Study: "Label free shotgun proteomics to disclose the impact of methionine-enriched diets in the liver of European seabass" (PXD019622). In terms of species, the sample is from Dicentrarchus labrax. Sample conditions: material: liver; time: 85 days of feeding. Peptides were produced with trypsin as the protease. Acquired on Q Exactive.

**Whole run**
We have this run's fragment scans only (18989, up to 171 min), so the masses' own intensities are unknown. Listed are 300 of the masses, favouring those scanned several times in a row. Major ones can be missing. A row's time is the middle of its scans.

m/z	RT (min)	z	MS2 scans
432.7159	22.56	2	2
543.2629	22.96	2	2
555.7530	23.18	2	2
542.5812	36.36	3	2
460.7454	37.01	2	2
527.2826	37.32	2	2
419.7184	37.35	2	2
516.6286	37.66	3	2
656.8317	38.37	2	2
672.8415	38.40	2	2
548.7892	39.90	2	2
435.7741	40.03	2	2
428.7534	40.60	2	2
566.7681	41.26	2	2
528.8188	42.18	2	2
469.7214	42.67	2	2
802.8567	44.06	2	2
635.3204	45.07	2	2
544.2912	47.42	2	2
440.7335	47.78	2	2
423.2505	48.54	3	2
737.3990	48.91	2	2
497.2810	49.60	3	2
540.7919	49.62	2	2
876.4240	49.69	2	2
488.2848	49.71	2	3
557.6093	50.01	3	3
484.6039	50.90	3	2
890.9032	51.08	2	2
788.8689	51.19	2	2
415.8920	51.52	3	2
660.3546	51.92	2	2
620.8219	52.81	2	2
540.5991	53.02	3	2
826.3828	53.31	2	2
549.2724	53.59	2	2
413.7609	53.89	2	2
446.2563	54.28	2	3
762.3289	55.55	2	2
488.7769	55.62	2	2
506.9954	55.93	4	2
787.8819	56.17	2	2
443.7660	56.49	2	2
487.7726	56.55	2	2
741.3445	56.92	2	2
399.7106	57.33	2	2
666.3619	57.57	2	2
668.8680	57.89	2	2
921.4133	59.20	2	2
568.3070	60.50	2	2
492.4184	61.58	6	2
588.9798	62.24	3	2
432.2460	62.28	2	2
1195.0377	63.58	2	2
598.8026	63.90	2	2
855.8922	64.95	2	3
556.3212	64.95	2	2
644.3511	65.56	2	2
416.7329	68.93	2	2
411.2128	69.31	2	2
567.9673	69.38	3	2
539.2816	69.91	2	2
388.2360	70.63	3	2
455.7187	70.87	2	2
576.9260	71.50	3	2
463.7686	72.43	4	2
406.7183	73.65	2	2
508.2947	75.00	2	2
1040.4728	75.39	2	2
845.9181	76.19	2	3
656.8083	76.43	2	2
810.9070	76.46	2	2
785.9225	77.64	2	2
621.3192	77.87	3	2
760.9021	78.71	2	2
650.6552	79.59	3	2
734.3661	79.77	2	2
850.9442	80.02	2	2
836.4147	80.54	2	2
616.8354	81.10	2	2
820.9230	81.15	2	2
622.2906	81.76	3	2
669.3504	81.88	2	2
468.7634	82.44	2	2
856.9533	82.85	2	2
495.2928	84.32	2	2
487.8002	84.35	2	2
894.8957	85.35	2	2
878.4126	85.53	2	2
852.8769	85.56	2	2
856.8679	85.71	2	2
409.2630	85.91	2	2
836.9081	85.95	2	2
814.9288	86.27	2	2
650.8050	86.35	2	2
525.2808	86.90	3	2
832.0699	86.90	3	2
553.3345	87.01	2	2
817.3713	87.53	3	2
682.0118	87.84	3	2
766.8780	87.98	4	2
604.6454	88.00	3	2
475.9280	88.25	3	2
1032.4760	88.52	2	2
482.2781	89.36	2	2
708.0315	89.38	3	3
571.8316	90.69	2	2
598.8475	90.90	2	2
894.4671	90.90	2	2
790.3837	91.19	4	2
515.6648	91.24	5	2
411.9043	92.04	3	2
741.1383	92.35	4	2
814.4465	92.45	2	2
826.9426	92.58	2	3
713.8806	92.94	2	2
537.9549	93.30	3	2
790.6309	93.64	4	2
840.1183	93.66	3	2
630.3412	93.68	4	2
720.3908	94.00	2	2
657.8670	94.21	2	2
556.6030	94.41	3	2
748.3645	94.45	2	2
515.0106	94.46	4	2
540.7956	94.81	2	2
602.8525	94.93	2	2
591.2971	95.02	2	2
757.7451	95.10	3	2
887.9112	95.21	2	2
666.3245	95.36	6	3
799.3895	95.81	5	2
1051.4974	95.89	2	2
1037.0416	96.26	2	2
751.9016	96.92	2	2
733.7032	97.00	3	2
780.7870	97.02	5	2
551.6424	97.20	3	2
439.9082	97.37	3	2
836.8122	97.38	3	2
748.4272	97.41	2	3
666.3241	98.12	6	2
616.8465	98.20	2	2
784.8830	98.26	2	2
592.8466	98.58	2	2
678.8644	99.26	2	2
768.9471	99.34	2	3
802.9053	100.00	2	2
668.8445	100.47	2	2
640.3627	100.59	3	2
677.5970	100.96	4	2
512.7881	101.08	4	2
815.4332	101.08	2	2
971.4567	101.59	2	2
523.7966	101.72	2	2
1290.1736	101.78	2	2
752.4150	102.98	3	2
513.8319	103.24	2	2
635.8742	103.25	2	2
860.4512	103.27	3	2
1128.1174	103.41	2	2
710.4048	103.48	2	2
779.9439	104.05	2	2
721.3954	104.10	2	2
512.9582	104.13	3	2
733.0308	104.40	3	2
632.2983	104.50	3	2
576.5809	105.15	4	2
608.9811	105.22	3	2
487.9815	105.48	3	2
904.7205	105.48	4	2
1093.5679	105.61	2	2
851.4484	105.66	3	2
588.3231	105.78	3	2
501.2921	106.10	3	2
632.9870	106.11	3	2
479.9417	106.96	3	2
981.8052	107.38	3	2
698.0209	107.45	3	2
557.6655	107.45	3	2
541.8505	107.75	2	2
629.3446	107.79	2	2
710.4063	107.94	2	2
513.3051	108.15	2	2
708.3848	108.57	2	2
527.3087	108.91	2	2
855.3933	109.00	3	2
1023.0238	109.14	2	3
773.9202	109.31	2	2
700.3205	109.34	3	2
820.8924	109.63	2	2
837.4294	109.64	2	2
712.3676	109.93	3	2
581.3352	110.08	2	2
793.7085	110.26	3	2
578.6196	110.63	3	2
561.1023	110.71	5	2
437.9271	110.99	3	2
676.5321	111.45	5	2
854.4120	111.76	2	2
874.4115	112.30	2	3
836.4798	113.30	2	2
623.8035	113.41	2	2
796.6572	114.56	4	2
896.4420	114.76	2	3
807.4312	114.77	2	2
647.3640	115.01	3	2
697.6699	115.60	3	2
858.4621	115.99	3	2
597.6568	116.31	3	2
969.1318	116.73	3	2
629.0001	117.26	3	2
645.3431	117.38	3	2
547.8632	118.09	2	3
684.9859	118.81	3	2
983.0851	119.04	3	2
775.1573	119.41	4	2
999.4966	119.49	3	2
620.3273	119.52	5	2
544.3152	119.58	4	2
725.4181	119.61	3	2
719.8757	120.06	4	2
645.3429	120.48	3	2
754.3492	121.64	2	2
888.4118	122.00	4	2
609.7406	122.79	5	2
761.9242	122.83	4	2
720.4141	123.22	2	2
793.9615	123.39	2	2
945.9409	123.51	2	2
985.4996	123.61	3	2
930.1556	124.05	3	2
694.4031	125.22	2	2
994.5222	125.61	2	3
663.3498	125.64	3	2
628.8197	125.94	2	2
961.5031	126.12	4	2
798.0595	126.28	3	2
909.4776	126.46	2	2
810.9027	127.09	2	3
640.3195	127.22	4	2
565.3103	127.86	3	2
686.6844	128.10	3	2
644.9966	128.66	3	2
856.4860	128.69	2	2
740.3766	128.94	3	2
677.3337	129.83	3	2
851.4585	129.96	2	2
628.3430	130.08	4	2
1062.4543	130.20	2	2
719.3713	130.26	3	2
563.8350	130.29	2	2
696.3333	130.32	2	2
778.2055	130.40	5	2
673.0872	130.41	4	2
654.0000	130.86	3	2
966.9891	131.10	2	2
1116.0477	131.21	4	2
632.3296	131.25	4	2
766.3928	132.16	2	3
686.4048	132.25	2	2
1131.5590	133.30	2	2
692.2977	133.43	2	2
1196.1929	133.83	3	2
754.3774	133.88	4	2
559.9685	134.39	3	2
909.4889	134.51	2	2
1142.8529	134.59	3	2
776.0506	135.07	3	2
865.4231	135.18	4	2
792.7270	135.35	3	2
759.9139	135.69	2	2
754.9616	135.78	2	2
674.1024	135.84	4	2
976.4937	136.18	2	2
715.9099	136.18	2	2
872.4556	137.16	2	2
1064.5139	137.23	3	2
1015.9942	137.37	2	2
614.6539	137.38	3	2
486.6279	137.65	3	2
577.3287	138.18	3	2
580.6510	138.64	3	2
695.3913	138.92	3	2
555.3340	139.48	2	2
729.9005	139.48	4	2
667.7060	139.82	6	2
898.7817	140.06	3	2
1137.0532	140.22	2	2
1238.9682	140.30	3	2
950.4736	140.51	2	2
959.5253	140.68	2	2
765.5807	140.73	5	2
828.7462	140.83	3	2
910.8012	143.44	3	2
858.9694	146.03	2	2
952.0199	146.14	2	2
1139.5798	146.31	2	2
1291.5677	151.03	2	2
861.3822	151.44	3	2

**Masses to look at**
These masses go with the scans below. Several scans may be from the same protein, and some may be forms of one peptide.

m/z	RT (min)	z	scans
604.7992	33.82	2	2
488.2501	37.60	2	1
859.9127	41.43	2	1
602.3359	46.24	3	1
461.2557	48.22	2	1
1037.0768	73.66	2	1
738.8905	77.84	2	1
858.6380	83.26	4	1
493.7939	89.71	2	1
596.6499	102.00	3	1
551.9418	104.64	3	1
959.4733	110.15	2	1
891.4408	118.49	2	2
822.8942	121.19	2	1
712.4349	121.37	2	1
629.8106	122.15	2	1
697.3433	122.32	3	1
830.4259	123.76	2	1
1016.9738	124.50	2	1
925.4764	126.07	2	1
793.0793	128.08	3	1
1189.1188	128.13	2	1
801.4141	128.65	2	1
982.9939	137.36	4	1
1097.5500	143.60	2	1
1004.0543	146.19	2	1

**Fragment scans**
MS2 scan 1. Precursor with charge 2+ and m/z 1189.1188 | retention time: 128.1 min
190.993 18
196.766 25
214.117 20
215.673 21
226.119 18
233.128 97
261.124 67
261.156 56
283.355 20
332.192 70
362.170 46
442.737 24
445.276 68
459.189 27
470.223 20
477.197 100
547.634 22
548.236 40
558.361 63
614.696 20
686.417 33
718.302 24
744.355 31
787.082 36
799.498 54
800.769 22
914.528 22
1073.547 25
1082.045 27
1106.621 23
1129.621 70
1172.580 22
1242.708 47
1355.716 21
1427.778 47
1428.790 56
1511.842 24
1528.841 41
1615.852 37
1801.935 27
Interpreted peaks:
- 233.128: internal PY-CO
- 261.124: internal PY
- 261.156: y2
- 332.192: y3
- 362.170: internal TPY
- 445.276: y4
- 477.197: internal PYTD
- 548.236: internal PYTDA
- 558.361: y5
- 686.417: y6
- 744.355: b7-H2O
- 799.498: y7
- 914.528: y8
- 1073.547: y20-NH3 2+
- 1082.045: y20 2+
- 1129.621: y10
- 1242.708: y11
- 1427.778: y13
- 1428.790: y13 iso1
- 1528.841: y14
- 1615.852: y15
- 1801.935: y17
Peptide call: LTPYTDASTGQLSQDLQLLANK
Posterior probability: 0.99
From: Apolipoprotein Eb (A0A8C4DAF8)

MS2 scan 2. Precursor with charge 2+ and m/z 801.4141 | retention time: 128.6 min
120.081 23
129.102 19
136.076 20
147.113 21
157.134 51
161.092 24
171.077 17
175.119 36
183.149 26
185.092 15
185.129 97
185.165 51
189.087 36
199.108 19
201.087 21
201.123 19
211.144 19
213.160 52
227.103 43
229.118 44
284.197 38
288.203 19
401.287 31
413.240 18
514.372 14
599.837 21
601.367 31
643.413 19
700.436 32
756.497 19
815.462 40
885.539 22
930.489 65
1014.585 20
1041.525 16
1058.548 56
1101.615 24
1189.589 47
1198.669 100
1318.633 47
Interpreted peaks:
- 157.134: a2
- 175.119: y1
- 185.129: b2
- 185.165: internal LV-CO
- 201.087: internal AE
- 201.123: internal VE-CO
- 213.160: internal LV
- 229.118: internal VE
- 284.197: b3
- 288.203: y2
- 401.287: y3
- 413.240: b4
- 601.367: y5
- 700.436: y6
- 815.462: y7
- 930.489: y8
- 1041.525: y9-NH3
- 1058.548: y9
- 1189.589: y10
- 1318.633: y11
Peptide call: ALVEMQDDVAELLR
Posterior probability: 0.99
From: Protein tweety homolog (A0A8P4K4D4)

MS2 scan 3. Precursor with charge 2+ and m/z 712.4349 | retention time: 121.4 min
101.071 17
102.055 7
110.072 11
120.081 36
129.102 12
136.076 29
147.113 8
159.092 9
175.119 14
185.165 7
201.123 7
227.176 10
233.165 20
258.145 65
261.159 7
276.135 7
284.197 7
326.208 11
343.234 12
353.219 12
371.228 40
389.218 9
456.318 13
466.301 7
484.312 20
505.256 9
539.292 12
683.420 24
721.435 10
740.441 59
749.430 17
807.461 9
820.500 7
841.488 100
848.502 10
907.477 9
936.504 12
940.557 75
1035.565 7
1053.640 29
Interpreted peaks: -
Peptide call: no confident match

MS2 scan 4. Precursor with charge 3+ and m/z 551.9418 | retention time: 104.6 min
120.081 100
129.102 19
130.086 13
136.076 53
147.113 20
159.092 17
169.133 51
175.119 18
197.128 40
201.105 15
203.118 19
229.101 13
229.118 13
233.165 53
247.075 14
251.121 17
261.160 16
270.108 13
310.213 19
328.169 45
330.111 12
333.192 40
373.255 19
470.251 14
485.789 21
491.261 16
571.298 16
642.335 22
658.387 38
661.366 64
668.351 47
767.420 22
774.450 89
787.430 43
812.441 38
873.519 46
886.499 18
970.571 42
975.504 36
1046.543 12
Interpreted peaks:
- 120.081: imm F
- 129.102: y1-H2O
- 130.086: y1-NH3
- 136.076: imm Y
- 147.113: y1
- 159.092: imm W
- 233.165: a2
- 261.160: b2
- 333.192: y2
- 470.251: y3
- 571.298: y4
- 642.335: y5
- 812.441: y7
- 975.504: y8
- 1046.543: y9
Peptide call: IFMDTAYGLATHWK
Posterior probability: 0.99
From: Choline/carnitine acyltransferase domain-containing protein (cratb, A0A8C4E9F1)

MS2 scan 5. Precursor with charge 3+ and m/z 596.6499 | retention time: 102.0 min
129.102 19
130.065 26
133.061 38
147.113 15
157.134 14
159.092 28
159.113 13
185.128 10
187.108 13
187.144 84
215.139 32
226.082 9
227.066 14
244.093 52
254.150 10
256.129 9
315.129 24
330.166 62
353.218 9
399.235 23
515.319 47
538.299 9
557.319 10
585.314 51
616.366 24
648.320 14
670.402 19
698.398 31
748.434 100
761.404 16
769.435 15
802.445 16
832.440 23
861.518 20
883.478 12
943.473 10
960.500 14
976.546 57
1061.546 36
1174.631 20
Interpreted peaks:
- 129.102: y1-H2O
- 147.113: y1
- 226.082: b2-H2O
- 227.066: b2-NH3
- 244.093: b2
- 315.129: b3
- 648.320: y5
- 761.404: y6
- 832.440: y7
- 943.473: y8-NH3
- 960.500: y8
- 1061.546: y9
- 1174.631: y10
Peptide call: DQAISVLTQAIEDEKK
Posterior probability: 0.99
From: ATP synthase subunit b (atp5pb, A0A8C4I1W6)
Probable second peptide in the scan: TLDLPIYVTR, 2+, precursor 595.84. Ions: b2 215.139, b3 330.166, y4 538.299, y6 748.434, y7 861.518, y8 976.546

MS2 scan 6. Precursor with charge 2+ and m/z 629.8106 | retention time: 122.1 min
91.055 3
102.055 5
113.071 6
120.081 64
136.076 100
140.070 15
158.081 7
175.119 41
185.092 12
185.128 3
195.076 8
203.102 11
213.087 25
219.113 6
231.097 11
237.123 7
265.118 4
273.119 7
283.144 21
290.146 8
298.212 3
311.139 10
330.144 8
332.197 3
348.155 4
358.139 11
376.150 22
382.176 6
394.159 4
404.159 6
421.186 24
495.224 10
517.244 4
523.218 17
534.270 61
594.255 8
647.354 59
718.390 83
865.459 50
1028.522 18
Interpreted peaks:
- 102.055: a1
- 120.081: imm F
- 136.076: imm Y
- 175.119: y1
- 185.128: internal AI
- 203.102: a2
- 213.087: b2-H2O
- 219.113: internal FA
- 231.097: b2
- 237.123: internal TY-CO
- 265.118: internal TY
- 273.119: y2-NH3
- 283.144: internal YF-CO
- 290.146: y2
- 298.212: internal AIL
- 311.139: internal YF
- 332.197: internal FAI
- 376.150: b3-H2O
- 382.176: internal YFA
- 394.159: b3
- 404.159: y3-NH3
- 421.186: y3
- 517.244: y4-NH3
- 523.218: b4-H2O
- 534.270: y4
- 594.255: b5-H2O
- 647.354: y5
- 718.390: y6
- 865.459: y7
- 1028.522: y8
Peptide call: ETYFAILMDR
Posterior probability: 0.99
From: Succinate--CoA ligase [GDP-forming] subunit beta, mitochondrial (SUCLG2, A0A8P4GB30)

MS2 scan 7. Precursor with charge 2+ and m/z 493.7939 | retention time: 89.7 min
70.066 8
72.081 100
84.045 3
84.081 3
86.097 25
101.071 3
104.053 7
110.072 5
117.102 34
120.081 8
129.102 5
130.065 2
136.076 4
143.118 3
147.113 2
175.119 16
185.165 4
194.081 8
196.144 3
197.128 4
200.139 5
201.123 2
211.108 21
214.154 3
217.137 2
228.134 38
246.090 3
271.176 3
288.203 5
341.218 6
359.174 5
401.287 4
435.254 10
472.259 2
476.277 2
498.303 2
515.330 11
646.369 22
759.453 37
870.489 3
Interpreted peaks:
- 72.081: imm V
- 84.045: imm Q-NH3
- 86.097: imm L/I
- 101.071: imm Q
- 104.053: imm M
- 175.119: y1
- 200.139: a2
- 211.108: b2-NH3
- 228.134: b2
- 246.090: internal MN
- 271.176: y2-NH3
- 288.203: y2
- 341.218: b3
- 359.174: internal LMN
- 401.287: y3
- 472.259: b4
- 498.303: y4-NH3
- 515.330: y4
- 646.369: y5
- 759.453: y6
- 870.489: y7-NH3
Peptide call: VQLMNLIR
Posterior probability: 0.99
From: Immediate early response 3-interacting protein 1 (LOC127375678, A0A8C4E8G6)

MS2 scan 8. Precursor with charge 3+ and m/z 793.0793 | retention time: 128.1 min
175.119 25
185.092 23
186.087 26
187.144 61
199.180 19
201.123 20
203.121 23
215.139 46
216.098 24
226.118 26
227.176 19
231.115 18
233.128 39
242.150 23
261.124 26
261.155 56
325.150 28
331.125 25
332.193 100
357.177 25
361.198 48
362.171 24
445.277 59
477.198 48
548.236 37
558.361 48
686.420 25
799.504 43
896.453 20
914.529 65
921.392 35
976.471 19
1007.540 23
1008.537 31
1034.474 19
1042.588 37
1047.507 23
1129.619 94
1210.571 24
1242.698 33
Same neutral mass as scan 1, in a different charge state and at about the same time. Shared peaks include scan 1's y3, y4, y5, y6, y7, y8, y10 and y11.
Interpreted peaks:
- 186.087: internal GQ
- 187.144: a2
- 199.180: internal LL-CO
- 201.123: internal LS
- 215.139: b2
- 216.098: internal SQ
- 227.176: internal LL
- 233.128: internal PY-CO
- 242.150: internal QL
- 261.124: internal PY
- 261.155: y2
- 331.125: internal SQD
- 332.193: y3
- 357.177: internal QDL
- 362.171: internal TPY
- 445.277: y4
- 477.198: internal PYTD
- 548.236: internal PYTDA
- 558.361: y5
- 686.420: y6
- 799.504: y7
- 914.529: y8
- 1042.588: y9
- 1129.619: y10
- 1242.698: y11
Peptide call: LTPYTDASTGQLSQDLQLLANK
Posterior probability: 0.99
From: Apolipoprotein Eb (A0A8C4DAF8)

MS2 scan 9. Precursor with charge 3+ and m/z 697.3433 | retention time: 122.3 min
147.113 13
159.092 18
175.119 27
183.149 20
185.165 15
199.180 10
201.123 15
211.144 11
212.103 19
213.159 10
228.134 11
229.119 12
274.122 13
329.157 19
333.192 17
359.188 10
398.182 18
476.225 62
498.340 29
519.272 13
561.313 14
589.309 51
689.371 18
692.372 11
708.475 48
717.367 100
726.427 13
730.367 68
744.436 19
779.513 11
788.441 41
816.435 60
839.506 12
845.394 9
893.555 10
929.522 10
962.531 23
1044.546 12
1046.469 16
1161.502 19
Interpreted peaks:
- 147.113: y1
- 159.092: imm W
- 185.165: internal VL-CO
- 201.123: internal LD-CO
- 212.103: internal PN
- 213.159: internal VL
- 228.134: internal QV
- 229.119: internal LD
- 329.157: b3
- 333.192: y2
- 359.188: b6 2+
- 398.182: internal PNW
- 476.225: b4
- 519.272: y3
- 561.313: a5
- 589.309: b5
- 689.371: a6
- 717.367: b6
- 730.367: y5
- 788.441: a7
- 816.435: b7
- 845.394: y6
- 929.522: b8
- 1044.546: b9
- 1046.469: y8
- 1161.502: y9
Peptide call: RGDFIQVLDNSDPNWWK
Posterior probability: 0.99
From: Growth factor receptor-bound protein 2b (LOC127356358, A0A8P4JYS7)
Probable second peptide in the scan: IC(cam)FQITHDALNAPLPILR, 3+, precursor 698.05. Ions: y1 175.119, b2 274.122, y4 498.340, y6 708.475, y7 779.513, y8 893.555

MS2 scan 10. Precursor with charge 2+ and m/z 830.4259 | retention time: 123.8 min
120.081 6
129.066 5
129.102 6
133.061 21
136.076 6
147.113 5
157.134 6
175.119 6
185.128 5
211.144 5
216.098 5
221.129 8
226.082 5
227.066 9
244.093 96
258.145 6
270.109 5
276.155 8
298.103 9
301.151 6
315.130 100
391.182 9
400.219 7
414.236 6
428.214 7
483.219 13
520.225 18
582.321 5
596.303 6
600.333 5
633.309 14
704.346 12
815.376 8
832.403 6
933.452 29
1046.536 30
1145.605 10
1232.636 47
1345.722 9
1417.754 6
Against scan 5, this peptide measures about 128.09 Da lighter. Shared peaks include scan 5's b2, b3 and y1. Moved by the same mass: that scan's y5 to 520.225 (y4 here), y6 to 633.309 (y5 here), y7 to 704.346 (y6 here), y8 to 832.403 (y7 here), y9 to 933.452 (y8 here).
Interpreted peaks:
- 129.102: y1-H2O
- 147.113: y1
- 157.134: internal AI-CO
- 185.128: internal AI
- 216.098: a2
- 226.082: b2-H2O
- 227.066: b2-NH3
- 244.093: b2
- 258.145: y2-H2O
- 276.155: y2
- 298.103: b3-NH3
- 301.151: internal TQA
- 315.130: b3
- 391.182: y3
- 400.219: a4
- 414.236: internal LTQA
- 428.214: b4
- 520.225: y4
- 596.303: b6-H2O
- 633.309: y5
- 704.346: y6
- 815.376: y7-NH3
- 832.403: y7
- 933.452: y8
- 1046.536: y9
- 1145.605: y10
- 1232.636: y11
- 1345.722: y12
Peptide call: DQAISVLTQAIEDEK
Posterior probability: 0.99
From: ATP synthase subunit b (atp5pb, A0A8C4I1W6)

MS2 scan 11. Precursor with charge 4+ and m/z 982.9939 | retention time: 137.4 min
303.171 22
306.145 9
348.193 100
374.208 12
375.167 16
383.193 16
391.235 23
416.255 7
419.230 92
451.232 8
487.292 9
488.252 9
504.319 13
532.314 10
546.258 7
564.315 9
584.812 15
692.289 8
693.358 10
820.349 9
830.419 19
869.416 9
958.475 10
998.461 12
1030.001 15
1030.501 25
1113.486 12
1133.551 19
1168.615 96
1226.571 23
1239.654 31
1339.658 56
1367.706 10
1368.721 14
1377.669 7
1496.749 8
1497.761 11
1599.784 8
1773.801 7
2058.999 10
Interpreted peaks:
- 348.193: b3
- 374.208: internal LPY
- 375.167: internal PYN
- 383.193: internal PGLD
- 391.235: a4
- 419.230: b4
- 451.232: y3
- 487.292: internal ILPY
- 488.252: internal LPYN
- 504.319: a5
- 532.314: b5
- 546.258: internal PGLDY
- 564.315: y4
- 584.812: y9 2+
- 692.289: internal PYNSTE
- 693.358: y5
- 830.419: y6
- 958.475: y7
- 1030.001: y17 2+
- 1030.501: y17 2+ iso1
- 1168.615: y9
- 1239.654: y10
- 1367.706: y11
- 1368.721: y11 iso1
- 1496.749: y12
- 1497.761: y12 iso1
- 2058.999: y17
Peptide call: ALYAIPGLDYVSHEDILPYNSTEQAPIQHELFER
Posterior probability: 0.90
From: Polymerase delta-interacting protein 2 (poldip2, A0A8P4GF68)

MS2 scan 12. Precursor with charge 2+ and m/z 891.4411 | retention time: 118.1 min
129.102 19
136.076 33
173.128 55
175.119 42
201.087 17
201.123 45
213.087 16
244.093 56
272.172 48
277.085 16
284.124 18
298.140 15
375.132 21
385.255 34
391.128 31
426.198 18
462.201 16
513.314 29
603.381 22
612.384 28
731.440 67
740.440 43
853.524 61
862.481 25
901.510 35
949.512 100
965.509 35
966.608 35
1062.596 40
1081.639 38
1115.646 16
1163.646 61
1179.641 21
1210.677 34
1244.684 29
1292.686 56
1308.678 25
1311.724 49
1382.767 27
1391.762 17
Interpreted peaks: -
Peptide call: none found
A peptide near this m/z would explain some peaks: TVAEATEDILQVQLPR, 2+, precursor 891.98. Ions: y1 175.119, b2 201.123, y2 272.172, y3 385.255, y4 513.314, y5 612.384, y6 740.440, y7 853.524, y8 966.608, y9 1081.639, y10 1210.677, y11 1311.724, y12 1382.767

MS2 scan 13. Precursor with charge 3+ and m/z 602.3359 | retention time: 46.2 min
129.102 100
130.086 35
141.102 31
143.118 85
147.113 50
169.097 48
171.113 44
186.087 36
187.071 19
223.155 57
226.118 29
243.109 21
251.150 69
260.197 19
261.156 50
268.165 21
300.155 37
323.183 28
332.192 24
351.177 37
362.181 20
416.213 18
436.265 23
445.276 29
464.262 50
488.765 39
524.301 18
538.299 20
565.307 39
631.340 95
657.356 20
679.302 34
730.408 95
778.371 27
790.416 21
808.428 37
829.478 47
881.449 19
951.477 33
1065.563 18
Interpreted peaks:
- 129.102: y1-H2O
- 130.086: y1-NH3
- 141.102: internal PA-CO
- 143.118: internal AV-CO
- 147.113: y1
- 169.097: internal PA
- 171.113: internal AV
- 186.087: internal AN
- 187.071: internal GE
- 223.155: internal HL-CO
- 251.150: internal HL
- 261.156: y2
- 268.165: internal PAV
- 300.155: internal GEL
- 323.183: a4
- 332.192: y3
- 351.177: b4
- 436.265: a5
- 445.276: y4
- 464.262: b5
- 488.765: b10 2+
- 538.299: b11 2+
- 565.307: b6
- 631.340: y6
- 730.408: y7
- 790.416: b8-H2O
- 808.428: b8
- 829.478: y8
Peptide call: GGVHLTKDPAVVGELANK
Posterior probability: 0.99
From: Succinate--CoA ligase [GDP-forming] subunit beta, mitochondrial (SUCLG2, A0A8P4GB30)

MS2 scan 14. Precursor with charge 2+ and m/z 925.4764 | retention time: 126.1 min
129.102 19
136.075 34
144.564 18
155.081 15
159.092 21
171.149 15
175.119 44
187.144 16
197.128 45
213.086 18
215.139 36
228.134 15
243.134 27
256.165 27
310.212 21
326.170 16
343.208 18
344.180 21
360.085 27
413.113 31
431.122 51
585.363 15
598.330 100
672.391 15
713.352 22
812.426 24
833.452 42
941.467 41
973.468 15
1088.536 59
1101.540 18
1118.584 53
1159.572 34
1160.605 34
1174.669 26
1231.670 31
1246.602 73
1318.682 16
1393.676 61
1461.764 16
Interpreted peaks:
- 155.081: internal GP
- 175.119: y1
- 187.144: a2
- 197.128: b2-H2O
- 215.139: b2
- 243.134: internal LE
- 310.212: b3-H2O
- 326.170: internal TLE-H2O
- 343.208: y3
- 344.180: internal TLE
- 598.330: y6
- 713.352: y7
- 812.426: y8
- 941.467: y9
- 1088.536: y10
- 1159.572: y11
- 1246.602: y12
- 1393.676: y13
Peptide call: LTLEFSAFEVDGPTPAR
Posterior probability: 0.90
From: Ubiquitin-like modifier-activating enzyme ATG7 (atg7, A0A8C4ECT0)

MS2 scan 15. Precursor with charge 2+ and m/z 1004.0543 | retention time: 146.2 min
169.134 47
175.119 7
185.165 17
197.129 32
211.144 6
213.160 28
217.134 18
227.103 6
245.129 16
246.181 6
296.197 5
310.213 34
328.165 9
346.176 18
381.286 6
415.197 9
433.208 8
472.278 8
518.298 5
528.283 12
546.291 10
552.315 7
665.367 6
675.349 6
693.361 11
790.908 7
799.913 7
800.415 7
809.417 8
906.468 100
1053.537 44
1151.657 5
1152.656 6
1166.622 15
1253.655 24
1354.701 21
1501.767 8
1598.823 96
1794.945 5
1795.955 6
Interpreted peaks:
- 169.134: internal PV-CO
- 175.119: y1
- 185.165: a2
- 197.129: internal PV
- 211.144: internal LP
- 213.160: b2
- 217.134: internal PF-CO
- 245.129: internal PF
- 310.213: b3
- 328.165: internal PFT-H2O
- 346.176: internal PFT
- 433.208: internal PFTS
- 546.291: internal PFTSL
- 552.315: y4
- 693.361: internal PFTSLF
- 790.908: y14-H2O 2+
- 799.913: y14 2+
- 800.415: y14 2+ iso1
- 809.417: y7
- 906.468: y8
- 1053.537: y9
- 1166.622: y10
- 1253.655: y11
- 1354.701: y12
- 1501.767: y13
- 1598.823: y14
- 1794.945: y16
- 1795.955: y16 iso1
Peptide call: VLPVPFTSLFPGAEYITR
Posterior probability: 0.99
From: dipeptidyl-peptidase IV (LOC127350221, A0A8C4NW34)

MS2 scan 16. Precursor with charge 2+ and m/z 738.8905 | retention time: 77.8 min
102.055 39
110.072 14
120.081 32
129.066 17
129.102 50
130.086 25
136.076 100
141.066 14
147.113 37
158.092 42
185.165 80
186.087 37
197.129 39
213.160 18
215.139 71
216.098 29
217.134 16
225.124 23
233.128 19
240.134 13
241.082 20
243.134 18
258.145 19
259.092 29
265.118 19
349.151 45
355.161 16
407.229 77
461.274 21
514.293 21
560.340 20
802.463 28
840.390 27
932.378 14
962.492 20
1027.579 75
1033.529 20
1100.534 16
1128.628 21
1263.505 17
Interpreted peaks:
- 102.055: imm E
- 129.102: y1-H2O
- 130.086: y1-NH3
- 136.076: imm Y
- 147.113: y1
- 158.092: a2
- 186.087: b2
- 240.134: internal GIS-H2O
- 258.145: internal GIS
- 349.151: b3
- 355.161: internal PQE
- 461.274: y5
- 514.293: y10 2+
- 560.340: y6
- 802.463: y8
- 1027.579: y10
- 1128.628: y11
Peptide call: NAYTPQEIVGGISK
Posterior probability: 0.99
From: N-acetylgalactosamine-6-sulfatase (A0A8C4IAJ3)

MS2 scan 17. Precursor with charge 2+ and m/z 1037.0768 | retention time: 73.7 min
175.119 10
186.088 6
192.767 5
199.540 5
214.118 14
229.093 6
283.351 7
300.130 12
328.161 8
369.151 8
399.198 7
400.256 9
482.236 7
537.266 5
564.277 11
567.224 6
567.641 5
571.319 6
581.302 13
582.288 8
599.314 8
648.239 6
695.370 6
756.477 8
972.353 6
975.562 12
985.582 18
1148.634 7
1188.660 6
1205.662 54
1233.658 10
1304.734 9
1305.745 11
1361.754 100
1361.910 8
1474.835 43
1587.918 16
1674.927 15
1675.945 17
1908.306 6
Interpreted peaks:
- 186.088: internal NA
- 214.118: b2
- 229.093: internal NN
- 300.130: internal NNA
- 328.161: b3
- 399.198: b4
- 400.256: y4
- 571.319: a6
- 581.302: b6-H2O
- 582.288: b6-NH3
- 599.314: b6
- 695.370: b7-NH3
- 756.477: y7
- 985.582: y9
- 1148.634: y10
- 1205.662: y11
- 1304.734: y12
- 1305.745: y12 iso1
- 1361.754: y13
- 1474.835: y14
- 1587.918: y15
Peptide call: VNNASLIGVGYTQSLRPGVK
Posterior probability: 0.99
From: Non-selective voltage-gated ion channel VDAC3 (A0A8P4JWA1)

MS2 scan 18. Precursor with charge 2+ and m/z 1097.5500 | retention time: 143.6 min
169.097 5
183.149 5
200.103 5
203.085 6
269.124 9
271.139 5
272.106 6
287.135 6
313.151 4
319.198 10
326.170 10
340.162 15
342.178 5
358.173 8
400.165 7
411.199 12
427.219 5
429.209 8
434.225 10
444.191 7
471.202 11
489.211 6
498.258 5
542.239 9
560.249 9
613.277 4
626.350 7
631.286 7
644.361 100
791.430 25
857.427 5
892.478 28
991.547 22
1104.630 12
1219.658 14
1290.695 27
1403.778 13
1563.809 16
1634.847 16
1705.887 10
Interpreted peaks:
- 200.103: internal AGA
- 203.085: b2
- 271.139: internal AGAA
- 272.106: b3-H2O
- 287.135: internal ASAG
- 319.198: y3
- 326.170: internal PLD
- 400.165: b5-H2O
- 427.219: internal PLDT
- 434.225: y4
- 471.202: b6-H2O
- 489.211: b6
- 498.258: internal PLDTA
- 542.239: b7-H2O
- 560.249: b7
- 613.277: b8-H2O
- 626.350: y6-H2O
- 631.286: b8
- 644.361: y6
- 791.430: y7
- 892.478: y8
- 991.547: y9
- 1104.630: y10
- 1219.658: y11
- 1290.695: y12
- 1403.778: y13
- 1563.809: y14
- 1634.847: y15
- 1705.887: y16
Peptide call: MASAGAAAC(cam)IADIVTFPLDTAK
Posterior probability: 0.99
From: Dicarboxylate carrier UCP2 (ucp1, A0A8C4F8S6)

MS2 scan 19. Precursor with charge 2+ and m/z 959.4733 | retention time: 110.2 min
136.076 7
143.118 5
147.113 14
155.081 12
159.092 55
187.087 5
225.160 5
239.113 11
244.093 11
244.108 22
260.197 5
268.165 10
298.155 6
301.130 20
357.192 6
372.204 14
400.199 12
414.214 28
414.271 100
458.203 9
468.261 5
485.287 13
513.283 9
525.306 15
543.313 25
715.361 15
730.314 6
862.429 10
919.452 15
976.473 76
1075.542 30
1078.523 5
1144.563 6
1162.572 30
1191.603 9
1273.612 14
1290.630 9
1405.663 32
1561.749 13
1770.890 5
Interpreted peaks:
- 143.118: a2
- 147.113: y1
- 155.081: internal PG
- 159.092: imm W
- 244.093: internal DQ
- 244.108: internal GW
- 260.197: y2
- 268.165: internal PGI
- 301.130: internal GWG
- 357.192: b3
- 400.199: internal GWGV
- 414.214: b4
- 414.271: y4
- 458.203: internal WGVD
- 485.287: a5
- 513.283: b5
- 525.306: y5-H2O
- 543.313: y5
- 715.361: y7
- 862.429: y8
- 919.452: y9
- 976.473: y10
- 1075.542: y11
- 1144.563: y12-H2O
- 1162.572: y12
- 1273.612: y13-NH3
- 1290.630: y13
- 1405.663: y14
- 1561.749: y16
Peptide call: IGWGVDQSVGGFGDEPGIK
Posterior probability: 0.99
From: Immediate early response 3-interacting protein 1 (LOC127375678, A0A8C4E8G6)

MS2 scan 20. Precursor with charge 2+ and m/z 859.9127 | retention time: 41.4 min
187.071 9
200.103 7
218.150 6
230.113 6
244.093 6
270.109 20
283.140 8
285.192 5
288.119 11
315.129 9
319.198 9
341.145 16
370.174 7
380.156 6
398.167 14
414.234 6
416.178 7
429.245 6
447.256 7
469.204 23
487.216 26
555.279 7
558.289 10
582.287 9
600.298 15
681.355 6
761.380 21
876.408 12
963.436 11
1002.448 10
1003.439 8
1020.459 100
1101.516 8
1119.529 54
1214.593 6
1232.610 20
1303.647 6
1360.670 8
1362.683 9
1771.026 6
Interpreted peaks:
- 187.071: b2
- 200.103: internal AGA
- 218.150: y2
- 230.113: internal QT
- 270.109: b3-H2O
- 288.119: b3
- 315.129: internal GEQ
- 319.198: y3
- 341.145: b4-H2O
- 398.167: b5-H2O
- 416.178: b5
- 429.245: y4-H2O
- 447.256: y4
- 469.204: b6-H2O
- 487.216: b6
- 558.289: y5-NH3
- 582.287: b7-H2O
- 600.298: b7
- 681.355: b8-H2O
- 761.380: y7
- 876.408: y8
- 963.436: y9
- 1002.448: y10-H2O
- 1003.439: y10-NH3
- 1020.459: y10
- 1101.516: y11-H2O
- 1119.529: y11
- 1214.593: y12-H2O
- 1232.610: y12
- 1303.647: y13
- 1360.670: y14
Peptide call: DATAGALVGSDGEQQTAK
Posterior probability: 0.99
From: Vitamin K-dependent gamma-carboxylase (ggcx, A0A8C4GZB5)

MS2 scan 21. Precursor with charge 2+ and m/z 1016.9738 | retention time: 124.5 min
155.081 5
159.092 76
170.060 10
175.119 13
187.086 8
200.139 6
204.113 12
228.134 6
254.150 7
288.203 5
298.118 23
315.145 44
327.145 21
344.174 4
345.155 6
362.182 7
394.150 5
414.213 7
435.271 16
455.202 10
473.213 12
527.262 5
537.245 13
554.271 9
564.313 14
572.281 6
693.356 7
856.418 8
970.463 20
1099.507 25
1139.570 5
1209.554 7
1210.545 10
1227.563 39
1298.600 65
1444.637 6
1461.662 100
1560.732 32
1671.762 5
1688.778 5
Interpreted peaks:
- 159.092: imm W
- 175.119: y1
- 200.139: internal QV-CO
- 228.134: internal QV
- 288.203: y2
- 315.145: internal WQ
- 327.145: b3-H2O
- 345.155: b3
- 414.213: internal WQV
- 435.271: y3
- 455.202: b4-H2O
- 473.213: b4
- 554.271: b5-H2O
- 564.313: y4
- 572.281: b5
- 693.356: y5
- 856.418: y6
- 970.463: y7
- 1099.507: y8
- 1209.554: y9-H2O
- 1210.545: y9-NH3
- 1227.563: y9
- 1298.600: y10
- 1444.637: y11-NH3
- 1461.662: y11
- 1560.732: y12
- 1671.762: y13-NH3
- 1688.778: y13
Peptide call: GTWQVYAQENYEEFLR
Posterior probability: 0.99
From: Cytosolic fatty-acid binding proteins domain-containing protein (A0A8C4E9B1)

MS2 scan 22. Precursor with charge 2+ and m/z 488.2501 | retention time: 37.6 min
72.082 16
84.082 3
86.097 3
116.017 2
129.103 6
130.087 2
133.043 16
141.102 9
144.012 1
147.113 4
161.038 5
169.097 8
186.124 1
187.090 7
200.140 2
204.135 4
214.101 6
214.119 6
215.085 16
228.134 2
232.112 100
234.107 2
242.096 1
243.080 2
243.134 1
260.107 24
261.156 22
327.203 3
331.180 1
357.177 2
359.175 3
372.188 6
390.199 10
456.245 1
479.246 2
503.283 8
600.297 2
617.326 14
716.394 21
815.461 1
Interpreted peaks:
- 72.082: imm V
- 84.082: imm K-NH3
- 86.097: imm L/I
- 129.103: y1-H2O
- 130.087: y1-NH3
- 133.043: a1
- 147.113: y1
- 186.124: y2-H2O
- 187.090: y4-NH3 2+
- 200.140: internal NL-CO
- 204.135: y2
- 214.119: internal VN
- 228.134: internal NL
- 232.112: a2
- 242.096: b2-H2O
- 243.134: internal LE
- 260.107: b2
- 261.156: y3
- 327.203: internal VNL
- 331.180: a3
- 357.177: internal NLE
- 359.175: b3
- 372.188: y4-H2O
- 390.199: y4
- 456.245: internal VNLE
- 479.246: prec-H2O 2+
- 503.283: y5
- 600.297: y6-NH3
- 617.326: y6
- 716.394: y7
- 815.461: y8
Peptide call: C(cam)VVNLEGGK
Posterior probability: 0.99
From: Cytosolic fatty-acid binding proteins domain-containing protein (A0A8C4E9B1)

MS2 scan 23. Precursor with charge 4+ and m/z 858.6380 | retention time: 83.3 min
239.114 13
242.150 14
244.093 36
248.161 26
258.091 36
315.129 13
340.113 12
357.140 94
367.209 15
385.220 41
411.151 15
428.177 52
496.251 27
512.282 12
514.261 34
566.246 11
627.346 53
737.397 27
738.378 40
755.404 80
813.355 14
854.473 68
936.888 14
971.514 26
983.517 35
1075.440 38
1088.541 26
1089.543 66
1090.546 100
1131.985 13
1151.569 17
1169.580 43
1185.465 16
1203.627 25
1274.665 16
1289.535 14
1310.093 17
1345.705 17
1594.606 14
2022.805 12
Interpreted peaks:
- 239.114: internal HT
- 242.150: internal QI
- 244.093: internal NE
- 248.161: y2
- 258.091: internal PC(cam)
- 315.129: internal NEA
- 340.113: b3-NH3
- 357.140: b3
- 367.209: y3-H2O
- 385.220: y3
- 411.151: b4-NH3
- 428.177: b4
- 496.251: y4-H2O
- 514.261: y4
- 627.346: y5
- 737.397: y6-H2O
- 738.378: y6-NH3
- 755.404: y6
- 813.355: b7
- 854.473: y7
- 936.888: b16 2+
- 983.517: y8
- 1075.440: b19 2+
- 1131.985: b20 2+
- 1151.569: y10-H2O
- 1169.580: y10
- 1185.465: b10
- 1289.535: b23 2+
- 1310.093: y23 2+
Peptide call: (ac)-ANEAKPC(cam)PC(cam)DIGDRMDYGGLGEEVQIEHTK
Posterior probability: 0.90
From: Carboxymethylenebutenolidase homolog (A0A8C4I0F4)

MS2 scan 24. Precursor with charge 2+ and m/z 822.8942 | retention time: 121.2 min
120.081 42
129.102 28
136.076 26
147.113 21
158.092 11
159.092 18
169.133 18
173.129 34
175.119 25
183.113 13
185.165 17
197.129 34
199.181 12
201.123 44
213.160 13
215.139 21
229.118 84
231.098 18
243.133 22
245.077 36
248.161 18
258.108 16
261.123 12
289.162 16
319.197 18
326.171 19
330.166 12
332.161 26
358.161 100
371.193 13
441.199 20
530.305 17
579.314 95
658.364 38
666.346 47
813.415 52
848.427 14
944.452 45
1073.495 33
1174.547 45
Interpreted peaks:
- 120.081: imm F
- 129.102: y1-H2O
- 136.076: imm Y
- 147.113: y1
- 197.129: internal LT-H2O
- 201.123: a2
- 215.139: internal LT
- 229.118: b2
- 231.098: internal TE
- 243.133: internal EL
- 245.077: internal DE
- 248.161: y2
- 261.123: internal PY
- 319.197: y3
- 330.166: a3
- 332.161: internal FSP
- 358.161: b3
- 579.314: y5
- 666.346: y6
- 813.415: y7
- 944.452: y8
- 1073.495: y9
- 1174.547: y10
Peptide call: IDELTEMFSPYATK
Posterior probability: 0.99
From: Apolipoprotein Eb (A0A8C4DAF8)

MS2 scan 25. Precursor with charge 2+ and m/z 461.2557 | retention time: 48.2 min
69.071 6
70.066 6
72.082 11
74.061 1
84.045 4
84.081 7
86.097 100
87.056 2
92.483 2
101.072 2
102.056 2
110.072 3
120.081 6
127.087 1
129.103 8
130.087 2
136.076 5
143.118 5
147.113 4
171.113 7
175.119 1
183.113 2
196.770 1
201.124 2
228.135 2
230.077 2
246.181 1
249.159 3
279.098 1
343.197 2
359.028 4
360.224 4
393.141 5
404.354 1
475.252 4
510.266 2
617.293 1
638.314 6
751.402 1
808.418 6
Interpreted peaks:
- 72.082: imm V
- 84.081: imm K-NH3
- 86.097: imm L/I
- 87.056: imm N
- 129.103: y1-H2O
- 130.087: y1-NH3
- 136.076: imm Y
- 143.118: a2
- 147.113: y1
- 171.113: b2
- 230.077: internal DN
- 246.181: y2
- 279.098: internal YD
- 343.197: y3-NH3
- 360.224: y3
- 393.141: internal YDN
- 475.252: y4
- 638.314: y5
- 751.402: y6
- 808.418: y7
Peptide call: IGLYDNVK
Posterior probability: 0.99
From: Dicarboxylate carrier UCP2 (ucp1, A0A8C4F8S6)

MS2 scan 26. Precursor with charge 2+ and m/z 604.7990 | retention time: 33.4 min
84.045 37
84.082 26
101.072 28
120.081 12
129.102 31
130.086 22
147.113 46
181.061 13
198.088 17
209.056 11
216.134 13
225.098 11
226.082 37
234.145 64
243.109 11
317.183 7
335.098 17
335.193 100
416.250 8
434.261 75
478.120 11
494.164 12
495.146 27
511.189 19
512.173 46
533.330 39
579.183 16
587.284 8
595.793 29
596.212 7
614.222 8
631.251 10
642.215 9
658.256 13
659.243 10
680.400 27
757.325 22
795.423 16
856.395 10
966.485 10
Interpreted peaks:
- 84.045: imm Q-NH3
- 84.082: imm K-NH3
- 101.072: a1
- 120.081: imm F
- 129.102: y1-H2O
- 130.086: y1-NH3
- 147.113: y1
- 216.134: y2-H2O
- 225.098: b2-H2O
- 226.082: b2-NH3
- 234.145: y2
- 243.109: b2
- 317.183: y3-H2O
- 335.193: y3
- 416.250: y4-H2O
- 434.261: y4
- 511.189: b5-H2O
- 512.173: b5-NH3
- 533.330: y5
- 595.793: prec-H2O 2+
- 658.256: b6-H2O
- 659.243: b6-NH3
- 680.400: y6
- 757.325: b7-H2O
- 795.423: y7
- 856.395: b8-H2O
- 966.485: y9
Peptide call: QNGNDFVVTSK
Posterior probability: 0.99
From: Cytosolic fatty-acid binding proteins domain-containing protein (A0A8C4E9B1)

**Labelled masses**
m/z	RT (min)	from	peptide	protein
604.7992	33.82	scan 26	QNGNDFVVTSK	Cytosolic fatty-acid binding proteins domain-containing protein (A0A8C4E9B1)
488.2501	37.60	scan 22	C(cam)VVNLEGGK	Cytosolic fatty-acid binding proteins domain-containing protein (A0A8C4E9B1)
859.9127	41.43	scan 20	DATAGALVGSDGEQQTAK	ggcx
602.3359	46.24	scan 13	GGVHLTKDPAVVGELANK	SUCLG2
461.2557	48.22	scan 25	IGLYDNVK	ucp1
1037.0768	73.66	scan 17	VNNASLIGVGYTQSLRPGVK	Non-selective voltage-gated ion channel VDAC3 (A0A8P4JWA1)
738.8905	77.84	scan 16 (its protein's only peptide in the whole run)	NAYTPQEIVGGISK	N-acetylgalactosamine-6-sulfatase (A0A8C4IAJ3) (rests on one peptide)
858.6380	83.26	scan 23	(ac)-ANEAKPC(cam)PC(cam)DIGDRMDYGGLGEEVQIEHTK	Carboxymethylenebutenolidase homolog (A0A8C4I0F4)
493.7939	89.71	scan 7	VQLMNLIR	Immediate early response 3-interacting protein 1 (A0A8C4E8G6)
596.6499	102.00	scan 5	DQAISVLTQAIEDEKK	atp5pb
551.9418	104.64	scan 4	IFMDTAYGLATHWK	cratb
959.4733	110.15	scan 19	IGWGVDQSVGGFGDEPGIK	Immediate early response 3-interacting protein 1 (A0A8C4E8G6)
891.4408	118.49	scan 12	unknown	-
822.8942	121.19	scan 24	IDELTEMFSPYATK	Apolipoprotein Eb (A0A8C4DAF8)
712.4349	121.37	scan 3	unknown	-
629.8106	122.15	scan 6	ETYFAILMDR	SUCLG2
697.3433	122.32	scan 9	RGDFIQVLDNSDPNWWK	Growth factor receptor-bound protein 2b (A0A8P4JYS7)
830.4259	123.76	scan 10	DQAISVLTQAIEDEK	atp5pb
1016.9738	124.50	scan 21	GTWQVYAQENYEEFLR	Cytosolic fatty-acid binding proteins domain-containing protein (A0A8C4E9B1)
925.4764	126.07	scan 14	LTLEFSAFEVDGPTPAR	atg7
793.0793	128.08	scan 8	LTPYTDASTGQLSQDLQLLANK	Apolipoprotein Eb (A0A8C4DAF8)
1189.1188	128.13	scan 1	LTPYTDASTGQLSQDLQLLANK	Apolipoprotein Eb (A0A8C4DAF8)
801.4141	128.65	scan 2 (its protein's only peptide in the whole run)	ALVEMQDDVAELLR	Protein tweety homolog (A0A8P4K4D4) (rests on one peptide)
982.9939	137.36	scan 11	ALYAIPGLDYVSHEDILPYNSTEQAPIQHELFER	poldip2
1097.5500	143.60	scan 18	MASAGAAAC(cam)IADIVTFPLDTAK	ucp1
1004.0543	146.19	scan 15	VLPVPFTSLFPGAEYITR	dipeptidyl-peptidase IV (A0A8C4NW34)

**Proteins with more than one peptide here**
- Scans 1, 8 and 24: 2 peptides of Apolipoprotein Eb (A0A8C4DAF8). These scans cover residues 87-108 and 245-258 of its 276 residues.
- Scans 5 and 10: 2 peptides of ATP synthase subunit b (atp5pb, A0A8C4I1W6). These scans cover residues 136-151 of its 252 residues.
- Scans 6 and 13: 2 peptides of Succinate--CoA ligase [GDP-forming] subunit beta, mitochondrial (SUCLG2, A0A8P4GB30). These scans cover residues 111-128 and 160-169 of its 440 residues.
- Scans 7 and 19: 2 peptides of Immediate early response 3-interacting protein 1 (LOC127375678, A0A8C4E8G6). These scans cover residues 31-57 of its 82 residues.
- Scans 18 and 25: 2 peptides of Dicarboxylate carrier UCP2 (ucp1, A0A8C4F8S6). These scans cover residues 17-38 and 93-100 of its 310 residues.
- Scans 21, 22 and 26: 3 peptides of Cytosolic fatty-acid binding proteins domain-containing protein (A0A8C4E9B1). These scans cover residues 39-54, 77-87 and 115-123 of its 189 residues.